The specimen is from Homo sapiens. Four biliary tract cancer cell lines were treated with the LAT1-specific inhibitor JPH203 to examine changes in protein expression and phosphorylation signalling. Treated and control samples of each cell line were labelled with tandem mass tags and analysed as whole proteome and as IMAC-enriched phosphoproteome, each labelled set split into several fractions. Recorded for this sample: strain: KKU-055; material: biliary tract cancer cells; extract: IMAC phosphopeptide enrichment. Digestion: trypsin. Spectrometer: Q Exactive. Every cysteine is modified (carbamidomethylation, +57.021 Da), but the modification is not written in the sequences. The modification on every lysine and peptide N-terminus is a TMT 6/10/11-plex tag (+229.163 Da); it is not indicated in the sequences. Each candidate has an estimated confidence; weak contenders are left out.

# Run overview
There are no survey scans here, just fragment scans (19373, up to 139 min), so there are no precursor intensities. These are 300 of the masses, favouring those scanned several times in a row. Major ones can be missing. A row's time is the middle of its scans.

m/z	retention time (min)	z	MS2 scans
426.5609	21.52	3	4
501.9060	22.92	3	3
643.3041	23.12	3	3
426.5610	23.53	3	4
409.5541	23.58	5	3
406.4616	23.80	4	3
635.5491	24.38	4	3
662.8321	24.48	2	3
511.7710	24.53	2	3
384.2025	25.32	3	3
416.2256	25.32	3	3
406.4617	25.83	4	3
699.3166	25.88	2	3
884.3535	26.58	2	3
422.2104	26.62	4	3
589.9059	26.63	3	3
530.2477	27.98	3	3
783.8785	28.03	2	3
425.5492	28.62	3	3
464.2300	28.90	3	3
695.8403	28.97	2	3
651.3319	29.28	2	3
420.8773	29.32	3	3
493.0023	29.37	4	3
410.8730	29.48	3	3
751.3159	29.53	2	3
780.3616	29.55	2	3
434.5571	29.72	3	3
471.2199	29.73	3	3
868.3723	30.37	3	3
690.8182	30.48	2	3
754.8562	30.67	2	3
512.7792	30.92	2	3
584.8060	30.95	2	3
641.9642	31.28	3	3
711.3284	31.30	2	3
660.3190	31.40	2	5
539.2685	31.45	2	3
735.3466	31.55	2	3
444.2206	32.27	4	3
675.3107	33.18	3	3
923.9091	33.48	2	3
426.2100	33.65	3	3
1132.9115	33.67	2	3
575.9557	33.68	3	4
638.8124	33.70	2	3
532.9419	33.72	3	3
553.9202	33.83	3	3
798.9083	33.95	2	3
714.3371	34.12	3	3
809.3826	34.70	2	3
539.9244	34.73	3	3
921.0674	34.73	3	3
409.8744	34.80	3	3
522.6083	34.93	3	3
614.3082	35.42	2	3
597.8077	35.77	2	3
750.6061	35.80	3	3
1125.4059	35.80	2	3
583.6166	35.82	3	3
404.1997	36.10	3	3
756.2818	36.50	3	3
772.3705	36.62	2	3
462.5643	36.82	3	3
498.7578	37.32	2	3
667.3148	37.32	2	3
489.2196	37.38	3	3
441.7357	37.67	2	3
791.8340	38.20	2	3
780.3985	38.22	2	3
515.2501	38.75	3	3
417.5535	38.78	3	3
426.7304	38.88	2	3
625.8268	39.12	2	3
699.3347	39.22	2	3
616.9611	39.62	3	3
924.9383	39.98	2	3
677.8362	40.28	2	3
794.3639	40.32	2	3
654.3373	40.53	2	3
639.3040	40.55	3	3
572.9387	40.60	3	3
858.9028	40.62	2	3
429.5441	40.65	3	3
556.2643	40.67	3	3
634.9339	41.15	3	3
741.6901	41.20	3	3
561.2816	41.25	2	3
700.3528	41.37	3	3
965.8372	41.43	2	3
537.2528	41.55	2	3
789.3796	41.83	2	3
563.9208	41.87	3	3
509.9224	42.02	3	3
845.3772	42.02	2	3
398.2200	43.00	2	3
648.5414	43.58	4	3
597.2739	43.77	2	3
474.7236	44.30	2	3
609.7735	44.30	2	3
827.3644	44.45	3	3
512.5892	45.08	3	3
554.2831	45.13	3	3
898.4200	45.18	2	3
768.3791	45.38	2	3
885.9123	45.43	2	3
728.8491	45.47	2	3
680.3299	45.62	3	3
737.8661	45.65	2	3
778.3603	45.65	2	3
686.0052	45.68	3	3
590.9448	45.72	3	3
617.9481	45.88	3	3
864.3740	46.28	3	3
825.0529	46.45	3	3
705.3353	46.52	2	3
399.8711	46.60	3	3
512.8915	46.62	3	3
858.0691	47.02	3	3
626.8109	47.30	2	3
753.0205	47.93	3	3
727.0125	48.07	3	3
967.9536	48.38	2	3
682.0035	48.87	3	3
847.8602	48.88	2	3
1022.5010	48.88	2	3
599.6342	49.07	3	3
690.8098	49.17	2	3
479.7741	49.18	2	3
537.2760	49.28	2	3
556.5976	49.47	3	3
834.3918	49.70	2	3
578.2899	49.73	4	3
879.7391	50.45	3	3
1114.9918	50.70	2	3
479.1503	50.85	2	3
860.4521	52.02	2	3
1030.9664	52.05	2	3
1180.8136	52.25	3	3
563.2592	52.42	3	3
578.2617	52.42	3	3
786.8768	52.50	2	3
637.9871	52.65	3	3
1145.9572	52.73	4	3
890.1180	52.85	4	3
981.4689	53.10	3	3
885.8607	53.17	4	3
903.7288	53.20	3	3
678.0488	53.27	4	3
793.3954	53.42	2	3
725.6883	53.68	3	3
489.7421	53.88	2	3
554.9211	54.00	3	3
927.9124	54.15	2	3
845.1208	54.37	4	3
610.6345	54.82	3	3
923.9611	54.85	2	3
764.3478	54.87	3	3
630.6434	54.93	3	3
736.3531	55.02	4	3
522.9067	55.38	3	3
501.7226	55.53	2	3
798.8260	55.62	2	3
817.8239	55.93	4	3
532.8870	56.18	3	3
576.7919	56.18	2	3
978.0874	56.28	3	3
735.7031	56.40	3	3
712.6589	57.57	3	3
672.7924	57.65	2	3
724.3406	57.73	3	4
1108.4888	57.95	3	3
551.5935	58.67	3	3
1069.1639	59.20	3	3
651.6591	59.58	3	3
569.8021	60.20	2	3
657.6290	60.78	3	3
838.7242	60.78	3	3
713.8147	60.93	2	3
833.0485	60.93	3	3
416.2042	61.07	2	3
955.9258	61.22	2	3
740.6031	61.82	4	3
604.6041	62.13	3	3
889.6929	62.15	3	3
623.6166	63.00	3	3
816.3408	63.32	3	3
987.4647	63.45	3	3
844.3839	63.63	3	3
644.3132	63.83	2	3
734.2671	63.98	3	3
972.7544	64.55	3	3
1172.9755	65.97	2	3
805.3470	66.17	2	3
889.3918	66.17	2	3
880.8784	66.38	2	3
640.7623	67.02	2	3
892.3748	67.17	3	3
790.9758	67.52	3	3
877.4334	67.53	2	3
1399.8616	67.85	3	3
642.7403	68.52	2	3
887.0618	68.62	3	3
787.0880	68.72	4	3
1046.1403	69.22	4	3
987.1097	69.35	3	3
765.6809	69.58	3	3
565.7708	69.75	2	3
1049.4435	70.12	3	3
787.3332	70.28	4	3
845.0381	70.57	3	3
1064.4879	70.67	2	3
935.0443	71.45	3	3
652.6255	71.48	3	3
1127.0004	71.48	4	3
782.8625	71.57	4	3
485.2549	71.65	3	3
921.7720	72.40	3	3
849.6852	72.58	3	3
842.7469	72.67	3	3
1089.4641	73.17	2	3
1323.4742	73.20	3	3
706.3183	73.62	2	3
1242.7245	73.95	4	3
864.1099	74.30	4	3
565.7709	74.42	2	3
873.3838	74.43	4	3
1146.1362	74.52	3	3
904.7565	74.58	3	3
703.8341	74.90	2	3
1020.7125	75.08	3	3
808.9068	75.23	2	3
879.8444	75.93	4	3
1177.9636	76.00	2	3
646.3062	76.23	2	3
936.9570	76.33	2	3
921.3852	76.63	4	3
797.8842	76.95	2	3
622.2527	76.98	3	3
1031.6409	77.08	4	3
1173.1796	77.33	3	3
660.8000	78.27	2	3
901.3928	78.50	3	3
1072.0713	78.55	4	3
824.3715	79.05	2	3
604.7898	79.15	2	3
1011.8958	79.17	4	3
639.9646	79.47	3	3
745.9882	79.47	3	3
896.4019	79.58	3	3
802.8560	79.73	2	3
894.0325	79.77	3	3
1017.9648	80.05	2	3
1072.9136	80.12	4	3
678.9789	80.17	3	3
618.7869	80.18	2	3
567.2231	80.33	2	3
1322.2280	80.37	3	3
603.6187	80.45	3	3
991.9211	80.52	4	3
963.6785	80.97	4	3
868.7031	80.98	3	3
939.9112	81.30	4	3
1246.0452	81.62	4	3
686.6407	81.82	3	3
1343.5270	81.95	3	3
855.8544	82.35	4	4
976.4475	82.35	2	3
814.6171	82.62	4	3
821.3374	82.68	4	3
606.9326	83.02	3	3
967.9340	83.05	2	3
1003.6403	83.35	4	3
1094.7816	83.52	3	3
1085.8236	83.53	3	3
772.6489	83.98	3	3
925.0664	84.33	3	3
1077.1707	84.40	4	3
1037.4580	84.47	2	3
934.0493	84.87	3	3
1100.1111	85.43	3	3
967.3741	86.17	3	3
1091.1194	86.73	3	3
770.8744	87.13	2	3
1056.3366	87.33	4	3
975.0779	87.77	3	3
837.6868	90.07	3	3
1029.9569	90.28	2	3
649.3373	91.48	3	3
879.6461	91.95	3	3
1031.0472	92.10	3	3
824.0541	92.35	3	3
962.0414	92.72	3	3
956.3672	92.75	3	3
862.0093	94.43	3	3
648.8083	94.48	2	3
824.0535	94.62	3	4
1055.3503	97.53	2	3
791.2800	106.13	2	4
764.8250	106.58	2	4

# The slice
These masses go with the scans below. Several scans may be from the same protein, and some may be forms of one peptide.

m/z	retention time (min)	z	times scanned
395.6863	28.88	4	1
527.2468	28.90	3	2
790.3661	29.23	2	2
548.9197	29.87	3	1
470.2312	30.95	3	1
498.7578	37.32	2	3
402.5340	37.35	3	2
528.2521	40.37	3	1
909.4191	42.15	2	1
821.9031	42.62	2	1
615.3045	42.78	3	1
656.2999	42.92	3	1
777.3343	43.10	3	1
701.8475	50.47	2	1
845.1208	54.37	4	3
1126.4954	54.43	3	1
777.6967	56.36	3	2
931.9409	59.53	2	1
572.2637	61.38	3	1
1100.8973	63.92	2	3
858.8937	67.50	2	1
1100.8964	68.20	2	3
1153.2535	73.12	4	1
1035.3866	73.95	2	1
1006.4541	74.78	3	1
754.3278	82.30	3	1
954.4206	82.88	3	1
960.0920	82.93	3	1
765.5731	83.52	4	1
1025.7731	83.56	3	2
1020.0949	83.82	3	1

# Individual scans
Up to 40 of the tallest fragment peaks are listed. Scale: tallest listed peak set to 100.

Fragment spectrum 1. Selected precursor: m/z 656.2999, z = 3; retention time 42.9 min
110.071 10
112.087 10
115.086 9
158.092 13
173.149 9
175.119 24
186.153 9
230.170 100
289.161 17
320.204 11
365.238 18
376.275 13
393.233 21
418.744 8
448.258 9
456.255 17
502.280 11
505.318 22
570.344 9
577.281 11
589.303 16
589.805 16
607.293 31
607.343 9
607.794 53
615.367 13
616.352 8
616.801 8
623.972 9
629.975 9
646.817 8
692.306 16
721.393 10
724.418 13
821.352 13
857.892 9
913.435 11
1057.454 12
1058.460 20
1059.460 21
Proposed sequence: YS[Phospho]DDGNRETDEK
Estimated probability: 99%
From: RAB11-binding protein RELCH (RELCH, Q9P260)
Fragment annotation:
| m/z | ion |
|---|---|
| 376.275 | y1 |
| 505.318 | y2 |
| 721.393 | y4 |
| 589.303 | y8²⁺ |
| 646.817 | y9²⁺ |
| 393.233 | b1 |
| 577.281 | b3-H3PO4 |
| 692.306 | b4-H3PO4 |
| 365.238 | a1 |
| 112.087 | immonium R-NH3 |
| 230.170 | tag ion |
| 589.805 | y8²⁺ iso1 |

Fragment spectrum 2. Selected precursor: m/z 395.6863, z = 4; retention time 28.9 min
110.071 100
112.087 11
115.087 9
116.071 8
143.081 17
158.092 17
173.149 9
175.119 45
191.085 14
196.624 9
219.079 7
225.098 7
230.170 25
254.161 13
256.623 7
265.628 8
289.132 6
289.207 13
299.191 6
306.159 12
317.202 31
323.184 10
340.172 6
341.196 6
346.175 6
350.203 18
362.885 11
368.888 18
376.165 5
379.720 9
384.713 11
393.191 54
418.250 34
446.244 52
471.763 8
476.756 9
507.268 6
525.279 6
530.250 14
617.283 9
Proposed sequence: SEPRS[Phospho]PSHSMR
Estimated probability: 95%
From: Histone-lysine N-methyltransferase 2A (KMT2A, Q03164)
Fragment annotation:
| m/z | ion |
|---|---|
| 175.119 | y1 |
| 306.159 | y2 |
| 393.191 | y3 |
| 530.250 | y4 |
| 265.628 | y4²⁺ |
| 617.283 | y5 |
| 317.202 | b1 |
| 446.244 | b2 |
| 350.203 | b4²⁺ |
| 158.092 | y1-NH3 |
| 289.132 | y2-NH3 |
| 376.165 | y3-NH3 |
| 256.623 | y4-H2O²⁺ |
| 341.196 | b4-H2O²⁺ |
| 384.713 | b5-H3PO4²⁺ |
| 476.756 | b7-H3PO4²⁺ |
| 289.207 | a1 |
| 418.250 | a2 |
| 191.085 | int SM-CO |
| 219.079 | int SM |
| 225.098 | int SH |
| 254.161 | int PR |
| 110.071 | immonium H |
| 112.087 | immonium R-NH3 |
| 230.170 | tag ion |

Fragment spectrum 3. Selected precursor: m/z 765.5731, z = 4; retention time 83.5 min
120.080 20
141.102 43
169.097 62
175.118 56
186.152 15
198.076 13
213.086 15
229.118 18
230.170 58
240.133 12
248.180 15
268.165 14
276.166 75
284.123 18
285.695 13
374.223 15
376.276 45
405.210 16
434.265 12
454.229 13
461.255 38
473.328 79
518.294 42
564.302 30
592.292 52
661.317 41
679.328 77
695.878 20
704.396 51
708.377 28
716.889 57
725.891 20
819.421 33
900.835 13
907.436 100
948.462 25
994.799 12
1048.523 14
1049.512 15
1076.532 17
Proposed sequence: SGSMSLDPAVADGS[Phospho]ES[Phospho]ETEDSVLETR isolated at M+1
Estimated probability: 95%
From: Ecotropic viral integration site 5 protein homolog (EVI5, O60447)
Fragment annotation:
| m/z | ion |
|---|---|
| 175.118 | y1 |
| 276.166 | y2 |
| 405.210 | y3 |
| 518.294 | y4 |
| 704.396 | y6 |
| 819.421 | y7 |
| 948.462 | y8 |
| 1049.512 | y9 |
| 374.223 | b2 |
| 461.255 | b3 |
| 592.292 | b4 |
| 679.328 | b5 |
| 907.436 | b7 |
| 661.317 | b5-H2O |
| 564.302 | a4 |
| 141.102 | int PA-CO |
| 169.097 | int PA |
| 213.086 | int DP |
| 229.118 | int LD |
| 268.165 | int PAV |
| 284.123 | int DPA |
| 454.229 | int PAVAD |
| 230.170 | tag ion |

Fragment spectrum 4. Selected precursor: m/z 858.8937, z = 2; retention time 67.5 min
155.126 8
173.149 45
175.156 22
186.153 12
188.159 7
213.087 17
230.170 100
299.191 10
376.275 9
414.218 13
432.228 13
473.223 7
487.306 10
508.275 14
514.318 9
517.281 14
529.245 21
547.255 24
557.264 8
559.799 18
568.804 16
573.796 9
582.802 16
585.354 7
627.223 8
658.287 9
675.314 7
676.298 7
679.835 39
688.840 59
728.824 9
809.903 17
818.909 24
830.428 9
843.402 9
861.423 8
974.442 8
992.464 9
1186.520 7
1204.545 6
Proposed sequence: S[Phospho]DDEKMPDLE
Estimated probability: 99%
From: Prostaglandin E synthase 3 (PTGES3, Q15185)
Fragment annotation:
| m/z | ion |
|---|---|
| 473.223 | y4 |
| 627.223 | b3 |
| 557.264 | b5²⁺ |
| 728.824 | b8²⁺ |
| 414.218 | b2-H3PO4 |
| 529.245 | b3-H3PO4 |
| 658.287 | b4-H3PO4 |
| 508.275 | b5-H3PO4²⁺ |
| 573.796 | b6-H3PO4²⁺ |
| 679.835 | b8-H3PO4²⁺ |
| 809.903 | p-H3PO4²⁺ |
| 230.170 | tag ion |

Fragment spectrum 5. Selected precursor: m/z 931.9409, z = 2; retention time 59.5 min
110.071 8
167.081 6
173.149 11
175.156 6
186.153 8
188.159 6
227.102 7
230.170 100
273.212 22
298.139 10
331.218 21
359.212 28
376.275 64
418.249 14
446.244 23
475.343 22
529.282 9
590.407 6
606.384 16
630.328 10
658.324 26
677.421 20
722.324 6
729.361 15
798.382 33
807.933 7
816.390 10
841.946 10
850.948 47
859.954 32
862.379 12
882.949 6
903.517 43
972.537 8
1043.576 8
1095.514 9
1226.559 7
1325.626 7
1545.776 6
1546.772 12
Proposed sequence: ESM[Oxidation]EAS[Phospho]PEAMVK
Estimated probability: 99%
From: MAP7 domain-containing protein 3 (MAP7D3, Q8IWC1)
Fragment annotation:
| m/z | ion |
|---|---|
| 376.275 | y1 |
| 475.343 | y2 |
| 606.384 | y3 |
| 677.421 | y4 |
| 903.517 | y6 |
| 359.212 | b1 |
| 446.244 | b2 |
| 722.324 | b4 |
| 972.537 | y7-H3PO4 |
| 1043.576 | y8-H3PO4 |
| 529.282 | b3-CH4SO |
| 658.324 | b4-CH4SO |
| 729.361 | b5-CH4SO |
| 862.379 | b6-H3PO4 |
| 331.218 | a1 |
| 418.249 | a2 |
| 882.949 | p-H3PO4²⁺ |
| 227.102 | int PE |
| 298.139 | int PEA |
| 230.170 | tag ion |

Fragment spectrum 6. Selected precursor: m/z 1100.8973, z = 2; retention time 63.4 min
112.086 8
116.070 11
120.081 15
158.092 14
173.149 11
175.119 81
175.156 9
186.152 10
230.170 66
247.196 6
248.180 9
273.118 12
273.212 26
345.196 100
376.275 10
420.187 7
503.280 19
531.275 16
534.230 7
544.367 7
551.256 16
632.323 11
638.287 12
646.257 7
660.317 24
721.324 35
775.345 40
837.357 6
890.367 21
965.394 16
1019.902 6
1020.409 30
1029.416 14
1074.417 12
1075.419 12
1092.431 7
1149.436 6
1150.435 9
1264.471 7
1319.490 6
Proposed sequence: DWEDDS[Phospho]DEDM[Oxidation]SNFDR
Estimated probability: 55%
Alternatives: DWEDDSDEDM[Oxidation]S[Phospho]NFDR [45%]
The site of the modification is ambiguous.
From: Prostaglandin E synthase 3 (PTGES3, Q15185)
Fragment annotation (first sequence):
| m/z | ion |
|---|---|
| 175.119 | y1 |
| 551.256 | y4 |
| 638.287 | y5 |
| 345.196 | b1 |
| 531.275 | b2 |
| 660.317 | b3 |
| 775.345 | b4 |
| 890.367 | b5 |
| 158.092 | y1-NH3 |
| 273.118 | y2-NH3 |
| 420.187 | y3-NH3 |
| 534.230 | y4-NH3 |
| 721.324 | y6-CH4SO |
| 965.394 | y8-CH4SO |
| 1074.417 | b7-H3PO4 |
| 503.280 | a2 |
| 632.323 | a3 |
| 112.086 | immonium R-NH3 |
| 120.081 | immonium F |
| 230.170 | tag ion |
| 1075.419 | b7-H3PO4 iso1 |

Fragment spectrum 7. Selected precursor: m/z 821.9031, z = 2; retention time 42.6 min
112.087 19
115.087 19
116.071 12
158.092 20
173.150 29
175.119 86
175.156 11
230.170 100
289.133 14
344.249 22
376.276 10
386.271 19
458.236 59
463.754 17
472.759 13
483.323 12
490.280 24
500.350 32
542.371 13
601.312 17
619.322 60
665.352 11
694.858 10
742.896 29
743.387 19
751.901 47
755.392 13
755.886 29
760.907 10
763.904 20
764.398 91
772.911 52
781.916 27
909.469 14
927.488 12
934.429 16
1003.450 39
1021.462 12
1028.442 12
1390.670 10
Proposed sequence: RRS[Phospho]AEDELAMR
Estimated probability: 99%
From: Exosome complex component RRP4 (EXOSC2, Q13868)
Fragment annotation:
| m/z | ion |
|---|---|
| 175.119 | y1 |
| 490.280 | y4 |
| 619.322 | y5 |
| 934.429 | y8 |
| 386.271 | b1 |
| 542.371 | b2 |
| 158.092 | y1-NH3 |
| 289.133 | y2-NH3 |
| 601.312 | y5-H2O |
| 1003.450 | y9-H3PO4 |
| 463.754 | b6-H3PO4²⁺ |
| 772.911 | p-H3PO4²⁺ |
| 112.087 | immonium R-NH3 |
| 230.170 | tag ion |

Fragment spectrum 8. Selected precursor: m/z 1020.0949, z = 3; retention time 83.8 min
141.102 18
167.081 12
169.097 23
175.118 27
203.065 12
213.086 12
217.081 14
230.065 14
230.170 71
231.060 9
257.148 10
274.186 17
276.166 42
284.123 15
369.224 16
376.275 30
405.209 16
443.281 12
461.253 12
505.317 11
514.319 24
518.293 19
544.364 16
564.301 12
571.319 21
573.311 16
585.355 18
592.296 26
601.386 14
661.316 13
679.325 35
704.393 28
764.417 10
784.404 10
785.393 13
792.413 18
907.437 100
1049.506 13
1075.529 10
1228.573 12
Proposed sequence: SGSMSLDPAVADGS[Phospho]ES[Phospho]ETEDSVLETR
Estimated probability: 85%
From: Ecotropic viral integration site 5 protein homolog (EVI5, O60447)
Fragment annotation:
| m/z | ion |
|---|---|
| 175.118 | y1 |
| 276.166 | y2 |
| 405.209 | y3 |
| 518.293 | y4 |
| 704.393 | y6 |
| 1049.506 | y9 |
| 461.253 | b3 |
| 592.296 | b4 |
| 679.325 | b5 |
| 792.413 | b6 |
| 907.437 | b7 |
| 1075.529 | b9 |
| 661.316 | b5-H2O |
| 564.301 | a4 |
| 764.417 | a6 |
| 141.102 | int PA-CO |
| 169.097 | int PA |
| 203.065 | int DS |
| 213.086 | int DP |
| 284.123 | int DPA |
| 230.170 | tag ion |

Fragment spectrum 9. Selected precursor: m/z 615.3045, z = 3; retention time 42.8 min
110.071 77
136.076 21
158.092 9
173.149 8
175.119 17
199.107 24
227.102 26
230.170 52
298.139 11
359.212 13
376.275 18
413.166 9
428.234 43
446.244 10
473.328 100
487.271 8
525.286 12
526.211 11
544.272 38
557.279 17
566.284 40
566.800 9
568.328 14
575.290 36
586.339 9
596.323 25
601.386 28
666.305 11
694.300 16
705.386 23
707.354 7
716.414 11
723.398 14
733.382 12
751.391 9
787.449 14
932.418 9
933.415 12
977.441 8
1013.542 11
Proposed sequence: ES[Phospho]PAHPEADGAPK
Estimated probability: 99%
From: A-kinase anchor protein 17A (AKAP17A, Q02040)
Fragment annotation:
| m/z | ion |
|---|---|
| 376.275 | y1 |
| 473.328 | y2 |
| 601.386 | y4 |
| 716.414 | y5 |
| 787.449 | y6 |
| 1013.542 | y8 |
| 359.212 | b1 |
| 526.211 | b2 |
| 694.300 | b4 |
| 566.800 | y9-H2O²⁺ |
| 428.234 | b2-H3PO4 |
| 525.286 | b3-H3PO4 |
| 596.323 | b4-H3PO4 |
| 733.382 | b5-H3PO4 |
| 666.305 | a4 |
| 199.107 | int PE-CO |
| 227.102 | int PE |
| 298.139 | int PEA |
| 413.166 | int PEAD |
| 110.071 | immonium H |
| 230.170 | tag ion |

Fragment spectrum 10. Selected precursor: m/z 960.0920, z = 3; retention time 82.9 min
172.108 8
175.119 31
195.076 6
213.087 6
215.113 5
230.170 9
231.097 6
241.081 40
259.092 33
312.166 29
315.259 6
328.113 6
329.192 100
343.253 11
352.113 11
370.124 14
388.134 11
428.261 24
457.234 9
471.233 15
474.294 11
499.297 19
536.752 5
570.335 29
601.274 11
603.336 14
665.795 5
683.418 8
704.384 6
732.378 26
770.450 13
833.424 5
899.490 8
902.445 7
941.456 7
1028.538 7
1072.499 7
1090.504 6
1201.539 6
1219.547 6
Proposed sequence: IMEETS[Phospho]GM[Oxidation]EEEEEEESIAAVPGR isolated at M+1
Estimated probability: 95%
From: Bromodomain adjacent to zinc finger domain protein 2A (BAZ2A, Q9UIF9)
Fragment annotation:
| m/z | ion |
|---|---|
| 175.119 | y1 |
| 329.192 | y3 |
| 428.261 | y4 |
| 499.297 | y5 |
| 570.335 | y6 |
| 683.418 | y7 |
| 770.450 | y8 |
| 899.490 | y9 |
| 1028.538 | y10 |
| 343.253 | b1 |
| 474.294 | b2 |
| 603.336 | b3 |
| 732.378 | b4 |
| 833.424 | b5 |
| 215.113 | y2-NH3 |
| 312.166 | y3-NH3 |
| 902.445 | b6-H3PO4 |
| 315.259 | a1 |
| 704.384 | a4 |
| 213.087 | int ET-H2O |
| 231.097 | int ET |
| 241.081 | int EE-H2O |
| 259.092 | int EE |
| 370.124 | int EEE-H2O |
| 388.134 | int EEE |
| 230.170 | tag ion |

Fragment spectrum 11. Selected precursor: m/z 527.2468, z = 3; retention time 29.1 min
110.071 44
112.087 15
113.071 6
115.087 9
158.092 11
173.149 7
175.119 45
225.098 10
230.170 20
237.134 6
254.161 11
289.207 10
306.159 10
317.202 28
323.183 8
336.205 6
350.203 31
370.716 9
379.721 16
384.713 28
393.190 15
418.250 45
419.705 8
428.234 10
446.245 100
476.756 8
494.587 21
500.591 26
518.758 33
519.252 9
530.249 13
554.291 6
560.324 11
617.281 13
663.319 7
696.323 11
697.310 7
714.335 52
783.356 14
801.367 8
Same neutral mass as scan 2, in a different charge state and at about the same time. Shared peaks include scan 2's b1, b2, b4²⁺, y1, y2, y3, y4 and y5.
Proposed sequence: SEPRS[Phospho]PSHSMR
Estimated probability: 99%
From: Histone-lysine N-methyltransferase 2A (KMT2A, Q03164)
Fragment annotation:
| m/z | ion |
|---|---|
| 175.119 | y1 |
| 306.159 | y2 |
| 393.190 | y3 |
| 530.249 | y4 |
| 617.281 | y5 |
| 714.335 | y6 |
| 317.202 | b1 |
| 446.245 | b2 |
| 350.203 | b4²⁺ |
| 158.092 | y1-NH3 |
| 696.323 | y6-H2O |
| 697.310 | y6-NH3 |
| 783.356 | y7-H3PO4 |
| 518.758 | y9-H3PO4²⁺ |
| 428.234 | b2-H2O |
| 384.713 | b5-H3PO4²⁺ |
| 476.756 | b7-H3PO4²⁺ |
| 289.207 | a1 |
| 418.250 | a2 |
| 494.587 | p-H3PO4³⁺ |
| 225.098 | int SH |
| 254.161 | int PR |
| 110.071 | immonium H |
| 112.087 | immonium R-NH3 |
| 230.170 | tag ion |

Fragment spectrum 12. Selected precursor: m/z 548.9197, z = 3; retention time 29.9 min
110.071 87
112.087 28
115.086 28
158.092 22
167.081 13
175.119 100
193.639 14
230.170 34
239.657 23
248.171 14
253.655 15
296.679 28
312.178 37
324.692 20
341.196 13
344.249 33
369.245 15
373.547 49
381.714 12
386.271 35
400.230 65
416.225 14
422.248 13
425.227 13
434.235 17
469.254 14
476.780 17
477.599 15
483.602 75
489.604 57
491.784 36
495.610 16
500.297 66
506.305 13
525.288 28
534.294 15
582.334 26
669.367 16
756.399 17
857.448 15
Proposed sequence: RHS[Phospho]TSSLS[Phospho]PQR
Estimated probability: 99%
From: Histone-lysine N-methyltransferase 2A (KMT2A, Q03164)
Fragment annotation:
| m/z | ion |
|---|---|
| 175.119 | y1 |
| 400.230 | y3 |
| 386.271 | b1 |
| 193.639 | b1²⁺ |
| 158.092 | y1-NH3 |
| 469.254 | y4-H3PO4 |
| 582.334 | y5-H3PO4 |
| 669.367 | y6-H3PO4 |
| 756.399 | y7-H3PO4 |
| 857.448 | y8-H3PO4 |
| 506.305 | b2-NH3 |
| 253.655 | b2-NH3²⁺ |
| 296.679 | b3-H3PO4²⁺ |
| 434.235 | b6-H3PO4²⁺ |
| 110.071 | immonium H |
| 112.087 | immonium R-NH3 |
| 230.170 | tag ion |

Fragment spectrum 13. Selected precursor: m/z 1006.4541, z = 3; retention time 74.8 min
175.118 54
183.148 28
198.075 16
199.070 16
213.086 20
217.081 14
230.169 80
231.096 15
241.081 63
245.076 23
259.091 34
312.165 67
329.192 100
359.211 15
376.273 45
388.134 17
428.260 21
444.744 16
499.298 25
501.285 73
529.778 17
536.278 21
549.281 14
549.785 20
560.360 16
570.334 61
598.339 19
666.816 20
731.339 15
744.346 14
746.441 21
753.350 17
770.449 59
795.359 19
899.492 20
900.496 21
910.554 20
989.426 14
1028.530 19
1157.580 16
Proposed sequence: RIMEETS[Phospho]GMEEEEEEESIAAVPGR
Estimated probability: 60%
Alternatives: RIMEET[Phospho]SGMEEEEEEESIAAVPGR [30%]
The site of the modification is ambiguous.
From: Bromodomain adjacent to zinc finger domain protein 2A (BAZ2A, Q9UIF9)
Fragment annotation (first sequence):
| m/z | ion |
|---|---|
| 175.118 | y1 |
| 329.192 | y3 |
| 428.260 | y4 |
| 499.298 | y5 |
| 570.334 | y6 |
| 770.449 | y8 |
| 899.492 | y9 |
| 1028.530 | y10 |
| 1157.580 | y11 |
| 444.744 | b5²⁺ |
| 312.165 | y3-NH3 |
| 529.778 | b7-H3PO4²⁺ |
| 199.070 | int ES-H2O |
| 213.086 | int ET-H2O |
| 217.081 | int ES |
| 231.096 | int ET |
| 241.081 | int EE-H2O |
| 259.091 | int EE |
| 388.134 | int EEE |
| 230.169 | tag ion |
| 900.496 | y9 iso1 |

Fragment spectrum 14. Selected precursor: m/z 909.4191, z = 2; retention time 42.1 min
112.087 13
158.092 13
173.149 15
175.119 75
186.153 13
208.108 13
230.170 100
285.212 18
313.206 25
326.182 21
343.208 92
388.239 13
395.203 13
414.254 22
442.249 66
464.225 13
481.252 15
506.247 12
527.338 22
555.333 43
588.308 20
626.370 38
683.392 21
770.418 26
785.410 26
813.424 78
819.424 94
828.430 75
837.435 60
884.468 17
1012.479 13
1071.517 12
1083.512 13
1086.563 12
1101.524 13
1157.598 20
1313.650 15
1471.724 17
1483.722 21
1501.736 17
Proposed sequence: M[Oxidation]ELAGS[Phospho]NTTASSPAR
Estimated probability: 40%
Alternatives: M[Oxidation]ELAGSNTT[Phospho]ASSPAR [20%]; M[Oxidation]ELAGSNTTASS[Phospho]PAR [15%]; M[Oxidation]ELAGSNT[Phospho]TASSPAR [10%]
The site of the modification is ambiguous.
From: Bromodomain adjacent to zinc finger domain protein 2A (BAZ2A, Q9UIF9)
Fragment annotation (first sequence):
| m/z | ion |
|---|---|
| 175.119 | y1 |
| 343.208 | y3 |
| 588.308 | y6 |
| 506.247 | b2 |
| 158.092 | y1-NH3 |
| 326.182 | y3-NH3 |
| 1101.524 | y12-H3PO4 |
| 442.249 | b2-CH4SO |
| 555.333 | b3-CH4SO |
| 626.370 | b4-CH4SO |
| 683.392 | b5-CH4SO |
| 112.087 | immonium R-NH3 |
| 230.170 | tag ion |

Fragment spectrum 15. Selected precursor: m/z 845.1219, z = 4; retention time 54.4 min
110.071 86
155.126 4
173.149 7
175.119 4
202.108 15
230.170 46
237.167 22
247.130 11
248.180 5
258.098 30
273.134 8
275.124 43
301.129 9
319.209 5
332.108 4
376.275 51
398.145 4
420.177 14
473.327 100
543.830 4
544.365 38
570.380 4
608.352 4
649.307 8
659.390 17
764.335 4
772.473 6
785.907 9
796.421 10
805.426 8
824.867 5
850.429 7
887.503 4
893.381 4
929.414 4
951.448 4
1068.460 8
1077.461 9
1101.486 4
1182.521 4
Proposed sequence: EKLQEEGGGS[Phospho]DEEETGSPSEDGMQSAR
Estimated probability: 80%
Alternatives: EKLQEEGGGSDEEETGS[Phospho]PSEDGMQSAR [5%]
The site of the modification is ambiguous.
From: Periodic tryptophan protein 1 homolog (PWP1, Q13610)
Fragment annotation (first sequence):
| m/z | ion |
|---|---|
| 175.119 | y1 |
| 649.307 | y6 |
| 764.335 | y7 |
| 893.381 | y8 |
| 1077.461 | y10 |
| 543.830 | b5²⁺ |
| 608.352 | b6²⁺ |
| 785.907 | b11-H3PO4²⁺ |
| 850.429 | b12-H3PO4²⁺ |
| 230.170 | tag ion |

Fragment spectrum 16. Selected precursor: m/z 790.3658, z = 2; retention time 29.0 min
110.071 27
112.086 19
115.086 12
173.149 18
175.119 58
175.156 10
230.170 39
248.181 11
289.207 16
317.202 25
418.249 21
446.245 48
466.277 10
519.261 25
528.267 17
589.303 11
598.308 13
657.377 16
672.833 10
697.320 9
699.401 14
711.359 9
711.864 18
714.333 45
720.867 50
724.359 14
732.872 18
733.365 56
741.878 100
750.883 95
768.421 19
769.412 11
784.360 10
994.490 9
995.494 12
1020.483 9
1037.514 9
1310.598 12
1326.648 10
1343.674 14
The same neutral mass as scan 2, at another charge and at about the same time. Recurring here: scan 2's b1, b2 and y1.
Proposed sequence: SEPRS[Phospho]PSHSMR
Estimated probability: 99%
From: Histone-lysine N-methyltransferase 2A (KMT2A, Q03164)
Fragment annotation:
| m/z | ion |
|---|---|
| 175.119 | y1 |
| 714.333 | y6 |
| 317.202 | b1 |
| 446.245 | b2 |
| 699.401 | b4 |
| 768.421 | b5-H3PO4 |
| 289.207 | a1 |
| 418.249 | a2 |
| 110.071 | immonium H |
| 112.086 | immonium R-NH3 |
| 230.170 | tag ion |

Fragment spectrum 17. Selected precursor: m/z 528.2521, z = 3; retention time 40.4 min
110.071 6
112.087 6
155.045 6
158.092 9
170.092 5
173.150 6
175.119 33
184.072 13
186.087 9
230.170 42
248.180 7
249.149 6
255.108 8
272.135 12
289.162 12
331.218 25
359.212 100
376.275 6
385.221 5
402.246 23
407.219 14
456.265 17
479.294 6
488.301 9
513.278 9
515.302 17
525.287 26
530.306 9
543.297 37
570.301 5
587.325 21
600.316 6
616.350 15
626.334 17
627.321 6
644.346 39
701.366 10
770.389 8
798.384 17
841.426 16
Proposed sequence: EPSTAS[Phospho]GGGQLNR
Estimated probability: 45%
Alternatives: EPST[Phospho]ASGGGQLNR [40%]; EPS[Phospho]TASGGGQLNR [10%]
The site of the modification is ambiguous.
From: RAB11-binding protein RELCH (RELCH, Q9P260)
Fragment annotation (first sequence):
| m/z | ion |
|---|---|
| 175.119 | y1 |
| 289.162 | y2 |
| 402.246 | y3 |
| 530.306 | y4 |
| 587.325 | y5 |
| 701.366 | y7 |
| 359.212 | b1 |
| 456.265 | b2 |
| 543.297 | b3 |
| 644.346 | b4 |
| 158.092 | y1-NH3 |
| 272.135 | y2-NH3 |
| 385.221 | y3-NH3 |
| 513.278 | y4-NH3 |
| 570.301 | y5-NH3 |
| 627.321 | y6-NH3 |
| 770.389 | y8-H3PO4 |
| 525.287 | b3-H2O |
| 626.334 | b4-H2O |
| 841.426 | b7-H3PO4 |
| 331.218 | a1 |
| 515.302 | a3 |
| 616.350 | a4 |
| 186.087 | int GQ |
| 112.087 | immonium R-NH3 |
| 230.170 | tag ion |

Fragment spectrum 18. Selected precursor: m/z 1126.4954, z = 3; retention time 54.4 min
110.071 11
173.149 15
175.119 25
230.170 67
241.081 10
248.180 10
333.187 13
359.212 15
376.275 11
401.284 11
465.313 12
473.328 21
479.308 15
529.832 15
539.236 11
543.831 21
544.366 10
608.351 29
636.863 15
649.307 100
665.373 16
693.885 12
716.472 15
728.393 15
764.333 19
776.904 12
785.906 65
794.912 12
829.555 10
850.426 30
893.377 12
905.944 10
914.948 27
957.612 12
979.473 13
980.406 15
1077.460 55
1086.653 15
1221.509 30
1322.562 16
Proposed sequence: EKLQEEGGGS[Phospho]DEEETGSPSEDGMQSAR
Estimated probability: 99%
From: Periodic tryptophan protein 1 homolog (PWP1, Q13610)
Fragment annotation:
| m/z | ion |
|---|---|
| 175.119 | y1 |
| 333.187 | y3 |
| 649.307 | y6 |
| 764.333 | y7 |
| 893.377 | y8 |
| 980.406 | y9 |
| 1077.460 | y10 |
| 539.236 | y10²⁺ |
| 1221.509 | y12 |
| 1322.562 | y13 |
| 359.212 | b1 |
| 716.472 | b2 |
| 829.555 | b3 |
| 957.612 | b4 |
| 479.308 | b4²⁺ |
| 1086.653 | b5 |
| 543.831 | b5²⁺ |
| 608.351 | b6²⁺ |
| 636.863 | b7²⁺ |
| 665.373 | b8²⁺ |
| 693.885 | b9²⁺ |
| 728.393 | b10-H3PO4²⁺ |
| 785.906 | b11-H3PO4²⁺ |
| 850.426 | b12-H3PO4²⁺ |
| 914.948 | b13-H3PO4²⁺ |
| 979.473 | b14-H3PO4²⁺ |
| 230.170 | tag ion |

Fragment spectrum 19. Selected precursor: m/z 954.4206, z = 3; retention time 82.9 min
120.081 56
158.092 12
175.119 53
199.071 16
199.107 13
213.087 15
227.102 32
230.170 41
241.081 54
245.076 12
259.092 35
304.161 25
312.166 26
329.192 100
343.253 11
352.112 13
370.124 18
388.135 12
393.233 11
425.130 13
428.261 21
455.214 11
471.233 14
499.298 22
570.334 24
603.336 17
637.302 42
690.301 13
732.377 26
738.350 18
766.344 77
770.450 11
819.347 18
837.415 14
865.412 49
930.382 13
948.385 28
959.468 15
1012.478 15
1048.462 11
Proposed sequence: IMEET[Phospho]SGMEEEEEEESIAAVPGR
Estimated probability: 55%
Alternatives: IMEETS[Phospho]GMEEEEEEESIAAVPGR [30%]
The site of the modification is ambiguous.
From: Bromodomain adjacent to zinc finger domain protein 2A (BAZ2A, Q9UIF9)
Fragment annotation (first sequence):
| m/z | ion |
|---|---|
| 175.119 | y1 |
| 329.192 | y3 |
| 428.261 | y4 |
| 499.298 | y5 |
| 570.334 | y6 |
| 770.450 | y8 |
| 343.253 | b1 |
| 603.336 | b3 |
| 732.377 | b4 |
| 158.092 | y1-NH3 |
| 312.166 | y3-NH3 |
| 959.468 | b7-H3PO4 |
| 370.124 | int EEE-H2O |
| 388.135 | int EEE |
| 230.170 | tag ion |

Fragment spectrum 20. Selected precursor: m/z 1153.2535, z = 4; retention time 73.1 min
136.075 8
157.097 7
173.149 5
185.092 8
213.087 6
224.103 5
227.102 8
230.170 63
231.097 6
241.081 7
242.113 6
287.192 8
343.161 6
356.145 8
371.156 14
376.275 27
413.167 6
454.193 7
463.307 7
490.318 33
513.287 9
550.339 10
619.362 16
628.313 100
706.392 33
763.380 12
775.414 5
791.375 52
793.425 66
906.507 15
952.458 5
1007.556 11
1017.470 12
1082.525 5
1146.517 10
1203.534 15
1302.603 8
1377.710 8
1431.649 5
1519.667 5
Proposed sequence: GPEDYPEEGVEES[Phospho]SGEAS[Phospho]KYTEEDPSGETLSSENK
Estimated probability: 15%
Alternatives: GPEDYPEEGVEES[Phospho]S[Phospho]GEASKYTEEDPSGETLSSENK [15%]; GPEDYPEEGVEESS[Phospho]GEAS[Phospho]KYTEEDPSGETLSSENK [10%]; GPEDYPEEGVEES[Phospho]SGEASKYT[Phospho]EEDPSGETLSSENK [10%]
The site of the modification is ambiguous.
From: DNA excision repair protein ERCC-6-like (ERCC6L, Q2NKX8), if the peptide is right
Fragment annotation (first sequence):
| m/z | ion |
|---|---|
| 376.275 | y1 |
| 490.318 | y2 |
| 619.362 | y3 |
| 706.392 | y4 |
| 793.425 | y5 |
| 906.507 | y6 |
| 1007.556 | y7 |
| 1377.710 | y11 |
| 287.192 | b1 |
| 513.287 | b3 |
| 628.313 | b4 |
| 791.375 | b5 |
| 1017.470 | b7 |
| 1146.517 | b8 |
| 1203.534 | b9 |
| 1302.603 | b10 |
| 1431.649 | b11 |
| 775.414 | y5-H2O |
| 763.380 | a5 |
| 157.097 | int GV |
| 185.092 | int PS |
| 213.087 | int DP |
| 224.103 | int PSG-H2O |
| 227.102 | int PE |
| 231.097 | int TE |
| 242.113 | int PSG |
| 356.145 | int PEE |
| 371.156 | int PSGE |
| 413.167 | int PEEG |
| 136.075 | immonium Y |
| 230.170 | tag ion |

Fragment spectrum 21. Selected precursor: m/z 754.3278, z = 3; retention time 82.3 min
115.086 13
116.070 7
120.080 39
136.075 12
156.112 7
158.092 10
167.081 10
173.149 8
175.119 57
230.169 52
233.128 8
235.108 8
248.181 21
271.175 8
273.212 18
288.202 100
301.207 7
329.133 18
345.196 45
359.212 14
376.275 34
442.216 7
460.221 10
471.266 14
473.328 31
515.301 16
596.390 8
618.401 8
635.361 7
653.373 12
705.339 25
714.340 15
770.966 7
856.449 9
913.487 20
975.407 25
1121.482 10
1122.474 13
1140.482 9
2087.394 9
Proposed sequence: no confident match

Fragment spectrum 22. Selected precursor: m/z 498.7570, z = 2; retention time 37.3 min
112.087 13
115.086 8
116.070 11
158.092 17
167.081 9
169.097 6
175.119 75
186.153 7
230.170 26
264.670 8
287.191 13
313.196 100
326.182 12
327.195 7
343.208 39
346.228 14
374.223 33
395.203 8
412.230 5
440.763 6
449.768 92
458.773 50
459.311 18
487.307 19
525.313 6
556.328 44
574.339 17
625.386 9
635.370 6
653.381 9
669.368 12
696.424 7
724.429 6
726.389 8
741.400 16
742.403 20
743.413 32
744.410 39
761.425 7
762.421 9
Proposed sequence: GSLS[Phospho]PAR
Estimated probability: 99%
From: Zinc finger protein 609 (ZNF609, O15014) (or a close relative)
Fragment annotation:
| m/z | ion |
|---|---|
| 175.119 | y1 |
| 343.208 | y3 |
| 287.191 | b1 |
| 374.223 | b2 |
| 487.307 | b3 |
| 158.092 | y1-NH3 |
| 326.182 | y3-NH3 |
| 412.230 | y4-H3PO4 |
| 525.313 | y5-H3PO4 |
| 556.328 | b4-H3PO4 |
| 653.381 | b5-H3PO4 |
| 346.228 | a2 |
| 459.311 | a3 |
| 449.768 | p-H3PO4²⁺ |
| 169.097 | int PA |
| 112.087 | immonium R-NH3 |
| 230.170 | tag ion |

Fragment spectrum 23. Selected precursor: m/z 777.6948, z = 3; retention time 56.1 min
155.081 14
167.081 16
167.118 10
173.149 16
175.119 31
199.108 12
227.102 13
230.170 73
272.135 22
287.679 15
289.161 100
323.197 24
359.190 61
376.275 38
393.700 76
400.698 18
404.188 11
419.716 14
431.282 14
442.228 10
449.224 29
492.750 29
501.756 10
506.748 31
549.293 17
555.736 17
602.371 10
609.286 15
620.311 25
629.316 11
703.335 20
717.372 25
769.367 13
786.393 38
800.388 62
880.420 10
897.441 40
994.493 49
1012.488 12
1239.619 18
Proposed sequence: SREDS[Phospho]PELNPPPGIEDNR
Estimated probability: 90%
From: Histone-lysine N-methyltransferase 2A (KMT2A, Q03164)
Fragment annotation:
| m/z | ion |
|---|---|
| 175.119 | y1 |
| 289.161 | y2 |
| 404.188 | y3 |
| 703.335 | y6 |
| 800.388 | y7 |
| 400.698 | y7²⁺ |
| 897.441 | y8 |
| 449.224 | y8²⁺ |
| 994.493 | y9 |
| 717.372 | b4 |
| 359.190 | b4²⁺ |
| 555.736 | b7²⁺ |
| 272.135 | y2-NH3 |
| 880.420 | y8-NH3 |
| 786.393 | b5-H3PO4 |
| 393.700 | b5-H3PO4²⁺ |
| 442.228 | b6-H3PO4²⁺ |
| 1012.488 | b7-H3PO4 |
| 506.748 | b7-H3PO4²⁺ |
| 1239.619 | b9-H3PO4 |
| 620.311 | b9-H3PO4²⁺ |
| 155.081 | int PG |
| 199.108 | int PE-CO |
| 227.102 | int PE |
| 609.286 | int PPGIED |
| 230.170 | tag ion |

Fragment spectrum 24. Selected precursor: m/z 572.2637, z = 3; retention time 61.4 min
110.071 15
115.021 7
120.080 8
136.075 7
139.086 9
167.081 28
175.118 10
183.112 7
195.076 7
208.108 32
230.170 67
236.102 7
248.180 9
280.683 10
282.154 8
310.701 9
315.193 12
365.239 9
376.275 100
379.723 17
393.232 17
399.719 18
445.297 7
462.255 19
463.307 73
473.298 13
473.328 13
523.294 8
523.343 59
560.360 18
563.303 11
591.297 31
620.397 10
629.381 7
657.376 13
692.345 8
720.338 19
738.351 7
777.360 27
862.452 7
Proposed sequence: YS[Phospho]EEGLS[Phospho]PSK
Estimated probability: 99%
From: Bromodomain adjacent to zinc finger domain protein 2A (BAZ2A, Q9UIF9)
Fragment annotation:
| m/z | ion |
|---|---|
| 376.275 | y1 |
| 463.307 | y2 |
| 560.360 | y3 |
| 280.683 | y3²⁺ |
| 393.232 | b1 |
| 445.297 | y2-H2O |
| 629.381 | y4-H3PO4 |
| 315.193 | y4-H3PO4²⁺ |
| 462.255 | b2-H3PO4 |
| 591.297 | b3-H3PO4 |
| 720.338 | b4-H3PO4 |
| 777.360 | b5-H3PO4 |
| 365.239 | a1 |
| 136.075 | immonium Y |
| 230.170 | tag ion |

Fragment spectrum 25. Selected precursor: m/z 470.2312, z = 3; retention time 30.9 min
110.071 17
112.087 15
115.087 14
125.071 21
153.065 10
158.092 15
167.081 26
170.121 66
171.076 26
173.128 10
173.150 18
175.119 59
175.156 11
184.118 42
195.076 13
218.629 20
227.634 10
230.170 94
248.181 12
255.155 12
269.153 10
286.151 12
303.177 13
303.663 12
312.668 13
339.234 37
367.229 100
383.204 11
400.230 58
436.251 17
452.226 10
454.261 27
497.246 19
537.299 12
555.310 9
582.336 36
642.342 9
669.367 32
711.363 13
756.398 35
Proposed sequence: HSTSSLS[Phospho]PQR
Estimated probability: 98%
From: Histone-lysine N-methyltransferase 2A (KMT2A, Q03164)
Fragment annotation:
| m/z | ion |
|---|---|
| 175.119 | y1 |
| 303.177 | y2 |
| 400.230 | y3 |
| 367.229 | b1 |
| 184.118 | b1²⁺ |
| 454.261 | b2 |
| 227.634 | b2²⁺ |
| 555.310 | b3 |
| 642.342 | b4 |
| 158.092 | y1-NH3 |
| 286.151 | y2-NH3 |
| 383.204 | y3-NH3 |
| 582.336 | y5-H3PO4 |
| 669.367 | y6-H3PO4 |
| 756.398 | y7-H3PO4 |
| 436.251 | b2-H2O |
| 218.629 | b2-H2O²⁺ |
| 537.299 | b3-H2O |
| 269.153 | b3-H2O²⁺ |
| 312.668 | b4-H2O²⁺ |
| 711.363 | b5-H2O |
| 339.234 | a1 |
| 110.071 | immonium H |
| 112.087 | immonium R-NH3 |
| 230.170 | tag ion |

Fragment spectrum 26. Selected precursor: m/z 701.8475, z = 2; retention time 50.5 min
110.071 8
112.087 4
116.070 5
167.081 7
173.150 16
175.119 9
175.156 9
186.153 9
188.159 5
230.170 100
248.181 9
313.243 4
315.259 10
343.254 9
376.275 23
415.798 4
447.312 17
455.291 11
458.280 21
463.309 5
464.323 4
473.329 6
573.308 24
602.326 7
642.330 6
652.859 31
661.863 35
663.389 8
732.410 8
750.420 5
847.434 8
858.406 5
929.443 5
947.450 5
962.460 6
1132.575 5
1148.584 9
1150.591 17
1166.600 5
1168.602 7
Proposed sequence: LDDS[Phospho]SEAK
Estimated probability: 95%
From: DNA excision repair protein ERCC-6-like (ERCC6L, Q2NKX8)
Fragment annotation:
| m/z | ion |
|---|---|
| 376.275 | y1 |
| 447.312 | y2 |
| 663.389 | y4 |
| 343.254 | b1 |
| 458.280 | b2 |
| 573.308 | b3 |
| 732.410 | y5-H3PO4 |
| 847.434 | y6-H3PO4 |
| 962.460 | y7-H3PO4 |
| 642.330 | b4-H3PO4 |
| 858.406 | b6-H3PO4 |
| 929.443 | b7-H3PO4 |
| 315.259 | a1 |
| 652.859 | p-H3PO4²⁺ |
| 230.170 | tag ion |

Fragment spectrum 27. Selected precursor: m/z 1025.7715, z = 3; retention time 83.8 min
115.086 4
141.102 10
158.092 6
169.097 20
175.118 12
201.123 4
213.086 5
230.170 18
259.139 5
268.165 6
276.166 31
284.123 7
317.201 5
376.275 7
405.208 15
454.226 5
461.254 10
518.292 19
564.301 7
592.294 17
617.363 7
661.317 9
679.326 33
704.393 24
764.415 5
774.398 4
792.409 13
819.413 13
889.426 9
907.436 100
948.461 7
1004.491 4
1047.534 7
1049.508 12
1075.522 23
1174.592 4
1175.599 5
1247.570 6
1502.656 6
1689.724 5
Proposed sequence: SGSMS[Phospho]LDP[Oxidation]AVADGS[Phospho]ESETEDSVLETR isolated at M+1
Estimated probability: 99%
From: Ecotropic viral integration site 5 protein homolog (EVI5, O60447)
Fragment annotation:
| m/z | ion |
|---|---|
| 175.118 | y1 |
| 276.166 | y2 |
| 405.208 | y3 |
| 518.292 | y4 |
| 617.363 | y5 |
| 704.393 | y6 |
| 819.413 | y7 |
| 948.461 | y8 |
| 1049.508 | y9 |
| 317.201 | b1 |
| 461.254 | b3 |
| 592.294 | b4 |
| 158.092 | y1-NH3 |
| 259.139 | y2-NH3 |
| 1247.570 | y11-H2O |
| 661.317 | b5-H3PO4 |
| 774.398 | b6-H3PO4 |
| 889.426 | b7-H3PO4 |
| 564.301 | a4 |
| 230.170 | tag ion |

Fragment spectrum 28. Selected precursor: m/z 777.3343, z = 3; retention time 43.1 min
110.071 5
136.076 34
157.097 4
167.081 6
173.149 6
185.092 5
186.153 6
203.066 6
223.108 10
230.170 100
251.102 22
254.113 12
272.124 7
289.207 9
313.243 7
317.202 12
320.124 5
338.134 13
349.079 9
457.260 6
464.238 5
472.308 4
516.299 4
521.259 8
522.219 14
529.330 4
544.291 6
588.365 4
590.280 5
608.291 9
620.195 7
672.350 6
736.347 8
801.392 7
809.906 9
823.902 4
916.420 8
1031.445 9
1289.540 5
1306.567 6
Proposed sequence: SM[Oxidation]GSQEDDSGNKPSSYS[Phospho]
Estimated probability: 55%
Alternatives: SM[Oxidation]GSQEDDSGNKPSS[Phospho]YS [25%]; SM[Oxidation]GSQEDDSGNKPS[Phospho]SYS [10%]
The site of the modification is ambiguous.
From: COP9 signalosome complex subunit 3 (COPS3, Q9UNS2)
Fragment annotation (first sequence):
| m/z | ion |
|---|---|
| 349.079 | y2 |
| 620.195 | y5 |
| 317.202 | b1 |
| 464.238 | b2 |
| 521.259 | b3 |
| 608.291 | b4 |
| 736.347 | b5 |
| 251.102 | y2-H3PO4 |
| 338.134 | y3-H3PO4 |
| 522.219 | y5-H3PO4 |
| 457.260 | b3-CH4SO |
| 544.291 | b4-CH4SO |
| 590.280 | b4-H2O |
| 672.350 | b5-CH4SO |
| 801.392 | b6-CH4SO |
| 916.420 | b7-CH4SO |
| 1031.445 | b8-CH4SO |
| 1289.540 | b11-CH4SO |
| 289.207 | a1 |
| 254.113 | int PSS-H2O |
| 272.124 | int PSS |
| 529.330 | int GNK |
| 136.076 | immonium Y |
| 230.170 | tag ion |

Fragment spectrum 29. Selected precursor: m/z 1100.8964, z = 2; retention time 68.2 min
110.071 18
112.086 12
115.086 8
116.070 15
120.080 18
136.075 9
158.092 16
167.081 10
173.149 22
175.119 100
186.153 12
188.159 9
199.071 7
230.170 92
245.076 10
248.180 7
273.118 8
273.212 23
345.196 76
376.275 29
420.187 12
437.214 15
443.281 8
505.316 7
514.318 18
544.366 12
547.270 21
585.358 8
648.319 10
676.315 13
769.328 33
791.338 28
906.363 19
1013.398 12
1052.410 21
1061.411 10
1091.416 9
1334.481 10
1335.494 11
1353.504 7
Proposed sequence: DW[Oxidation]EDDS[Phospho]DEDMSNFDR
Estimated probability: 99%
From: Prostaglandin E synthase 3 (PTGES3, Q15185)
Fragment annotation:
| m/z | ion |
|---|---|
| 175.119 | y1 |
| 437.214 | y3 |
| 769.328 | y6 |
| 1013.398 | y8 |
| 345.196 | b1 |
| 547.270 | b2 |
| 676.315 | b3 |
| 791.338 | b4 |
| 906.363 | b5 |
| 158.092 | y1-NH3 |
| 273.118 | y2-NH3 |
| 420.187 | y3-NH3 |
| 1334.481 | b9-H3PO4 |
| 648.319 | a3 |
| 245.076 | int ED |
| 112.086 | immonium R-NH3 |
| 120.080 | immonium F |
| 230.170 | tag ion |
| 1335.494 | b9-H3PO4 iso1 |

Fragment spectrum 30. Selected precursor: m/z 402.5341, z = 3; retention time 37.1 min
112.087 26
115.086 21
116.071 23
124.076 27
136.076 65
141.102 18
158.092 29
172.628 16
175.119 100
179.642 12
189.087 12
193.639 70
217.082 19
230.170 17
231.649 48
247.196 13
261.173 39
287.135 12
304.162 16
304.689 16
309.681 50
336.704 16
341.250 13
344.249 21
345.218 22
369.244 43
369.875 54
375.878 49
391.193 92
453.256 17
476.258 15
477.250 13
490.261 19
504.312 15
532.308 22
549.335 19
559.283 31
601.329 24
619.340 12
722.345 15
Proposed sequence: RYS[Phospho]VSER
Estimated probability: 99%
From: Histone-lysine N-methyltransferase 2A (KMT2A, Q03164) (or a close relative)
Fragment annotation:
| m/z | ion |
|---|---|
| 175.119 | y1 |
| 304.162 | y2 |
| 391.193 | y3 |
| 490.261 | y4 |
| 193.639 | b1²⁺ |
| 549.335 | b2 |
| 158.092 | y1-NH3 |
| 287.135 | y2-NH3 |
| 559.283 | y5-H3PO4 |
| 722.345 | y6-H3PO4 |
| 532.308 | b2-NH3 |
| 309.681 | b3-H3PO4²⁺ |
| 369.875 | p-H3PO4³⁺ |
| 189.087 | int SE-CO |
| 217.082 | int SE |
| 112.087 | immonium R-NH3 |
| 136.076 | immonium Y |
| 230.170 | tag ion |

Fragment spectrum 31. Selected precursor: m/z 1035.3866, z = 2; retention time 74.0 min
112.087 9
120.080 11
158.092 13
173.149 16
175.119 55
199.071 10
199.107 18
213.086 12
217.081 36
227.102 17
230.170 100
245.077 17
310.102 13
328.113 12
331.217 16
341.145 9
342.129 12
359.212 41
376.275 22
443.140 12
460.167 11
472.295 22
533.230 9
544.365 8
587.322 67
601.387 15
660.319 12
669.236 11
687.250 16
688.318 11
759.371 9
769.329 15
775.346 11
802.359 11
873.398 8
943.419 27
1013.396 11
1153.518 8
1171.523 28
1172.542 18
Against scan 29, this peptide measures about 131.02 Da lighter. Shared peaks include scan 29's y1, y6 and y8. Moved by the same mass: that scan's b4 to 660.319 (b3 here), b5 to 775.346 (b4 here).
Proposed sequence: WEDDS[Phospho]DEDMSNFDR
Estimated probability: 85%
From: Prostaglandin E synthase 3 (PTGES3, Q15185)
Fragment annotation:
| m/z | ion |
|---|---|
| 175.119 | y1 |
| 769.329 | y6 |
| 1013.396 | y8 |
| 660.319 | b3 |
| 775.346 | b4 |
| 158.092 | y1-NH3 |
| 112.087 | immonium R-NH3 |
| 120.080 | immonium F |
| 230.170 | tag ion |

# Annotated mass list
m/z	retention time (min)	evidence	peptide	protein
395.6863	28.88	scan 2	SEPRS[Phospho]PSHSMR	KMT2A
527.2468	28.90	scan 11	SEPRS[Phospho]PSHSMR	KMT2A
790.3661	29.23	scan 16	SEPRS[Phospho]PSHSMR	KMT2A
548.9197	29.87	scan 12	RHS[Phospho]TSSLS[Phospho]PQR	KMT2A
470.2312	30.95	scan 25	HSTSSLS[Phospho]PQR	KMT2A
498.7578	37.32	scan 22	GSLS[Phospho]PAR	ZNF609 (or a close relative)
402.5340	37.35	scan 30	RYS[Phospho]VSER	KMT2A (or a close relative)
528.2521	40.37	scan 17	EPSTAS[Phospho]GGGQLNR (site uncertain)	RELCH
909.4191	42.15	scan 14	M[Oxidation]ELAGS[Phospho]NTTASSPAR (site uncertain)	BAZ2A
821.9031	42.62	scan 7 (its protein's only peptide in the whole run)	RRS[Phospho]AEDELAMR	EXOSC2 (rests on one peptide)
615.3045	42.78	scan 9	ES[Phospho]PAHPEADGAPK	AKAP17A
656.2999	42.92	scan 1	YS[Phospho]DDGNRETDEK	RELCH
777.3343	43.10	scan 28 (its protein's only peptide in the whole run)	SM[Oxidation]GSQEDDSGNKPSSYS[Phospho] (site uncertain)	COPS3 (rests on one peptide)
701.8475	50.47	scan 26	LDDS[Phospho]SEAK	ERCC6L
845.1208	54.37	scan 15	EKLQEEGGGS[Phospho]DEEETGSPSEDGMQSAR (site uncertain)	PWP1
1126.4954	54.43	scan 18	EKLQEEGGGS[Phospho]DEEETGSPSEDGMQSAR	PWP1
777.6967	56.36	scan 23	SREDS[Phospho]PELNPPPGIEDNR	KMT2A
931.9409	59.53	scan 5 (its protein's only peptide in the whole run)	ESM[Oxidation]EAS[Phospho]PEAMVK	MAP7D3 (rests on one peptide)
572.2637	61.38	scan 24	YS[Phospho]EEGLS[Phospho]PSK	BAZ2A
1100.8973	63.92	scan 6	DWEDDS[Phospho]DEDM[Oxidation]SNFDR (site uncertain)	PTGES3
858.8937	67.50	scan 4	S[Phospho]DDEKMPDLE	PTGES3
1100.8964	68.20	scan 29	DW[Oxidation]EDDS[Phospho]DEDMSNFDR	PTGES3
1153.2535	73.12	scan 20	GPEDYPEEGVEES[Phospho]SGEAS[Phospho]KYTEEDPSGETLSSENK (only a guess)	ERCC6L, if the peptide is right
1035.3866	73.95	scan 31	WEDDS[Phospho]DEDMSNFDR	PTGES3
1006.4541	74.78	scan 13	RIMEETS[Phospho]GMEEEEEEESIAAVPGR (site uncertain)	BAZ2A
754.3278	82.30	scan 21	unassigned	-
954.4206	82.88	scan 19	IMEET[Phospho]SGMEEEEEEESIAAVPGR (site uncertain)	BAZ2A
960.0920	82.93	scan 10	IMEETS[Phospho]GM[Oxidation]EEEEEEESIAAVPGR isolated at M+1	BAZ2A
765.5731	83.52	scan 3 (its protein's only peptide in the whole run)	SGSMSLDPAVADGS[Phospho]ES[Phospho]ETEDSVLETR isolated at M+1	EVI5 (rests on one peptide)
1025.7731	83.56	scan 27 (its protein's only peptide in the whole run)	SGSMS[Phospho]LDP[Oxidation]AVADGS[Phospho]ESETEDSVLETR isolated at M+1	EVI5 (rests on one peptide)
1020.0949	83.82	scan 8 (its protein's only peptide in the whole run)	SGSMSLDPAVADGS[Phospho]ES[Phospho]ETEDSVLETR	EVI5 (rests on one peptide)

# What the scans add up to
- Scans 1 and 17: 2 peptides of RAB11-binding protein RELCH (RELCH, Q9P260). These scans cover residues 165-177 and 192-203 of its 1216 residues.
- Scans 2, 11, 12, 16, 23, 25 and 30: 5 peptides of Histone-lysine N-methyltransferase 2A (KMT2A, Q03164). These scans cover residues 530-536, 746-756, 1854-1871 and 2194-2204 of its 3969 residues. 1 of the peptides could also come from a close relative.
- Scans 4, 6, 29 and 31: 3 peptides of Prostaglandin E synthase 3 (PTGES3, Q15185). These scans cover residues 108-122 and 151-160 of its 160 residues.
- Scans 10, 13, 14, 19 and 24: 4 peptides of Bromodomain adjacent to zinc finger domain protein 2A (BAZ2A, Q9UIF9). These scans cover residues 1045-1068, 1173-1187 and 1777-1786 of its 1905 residues.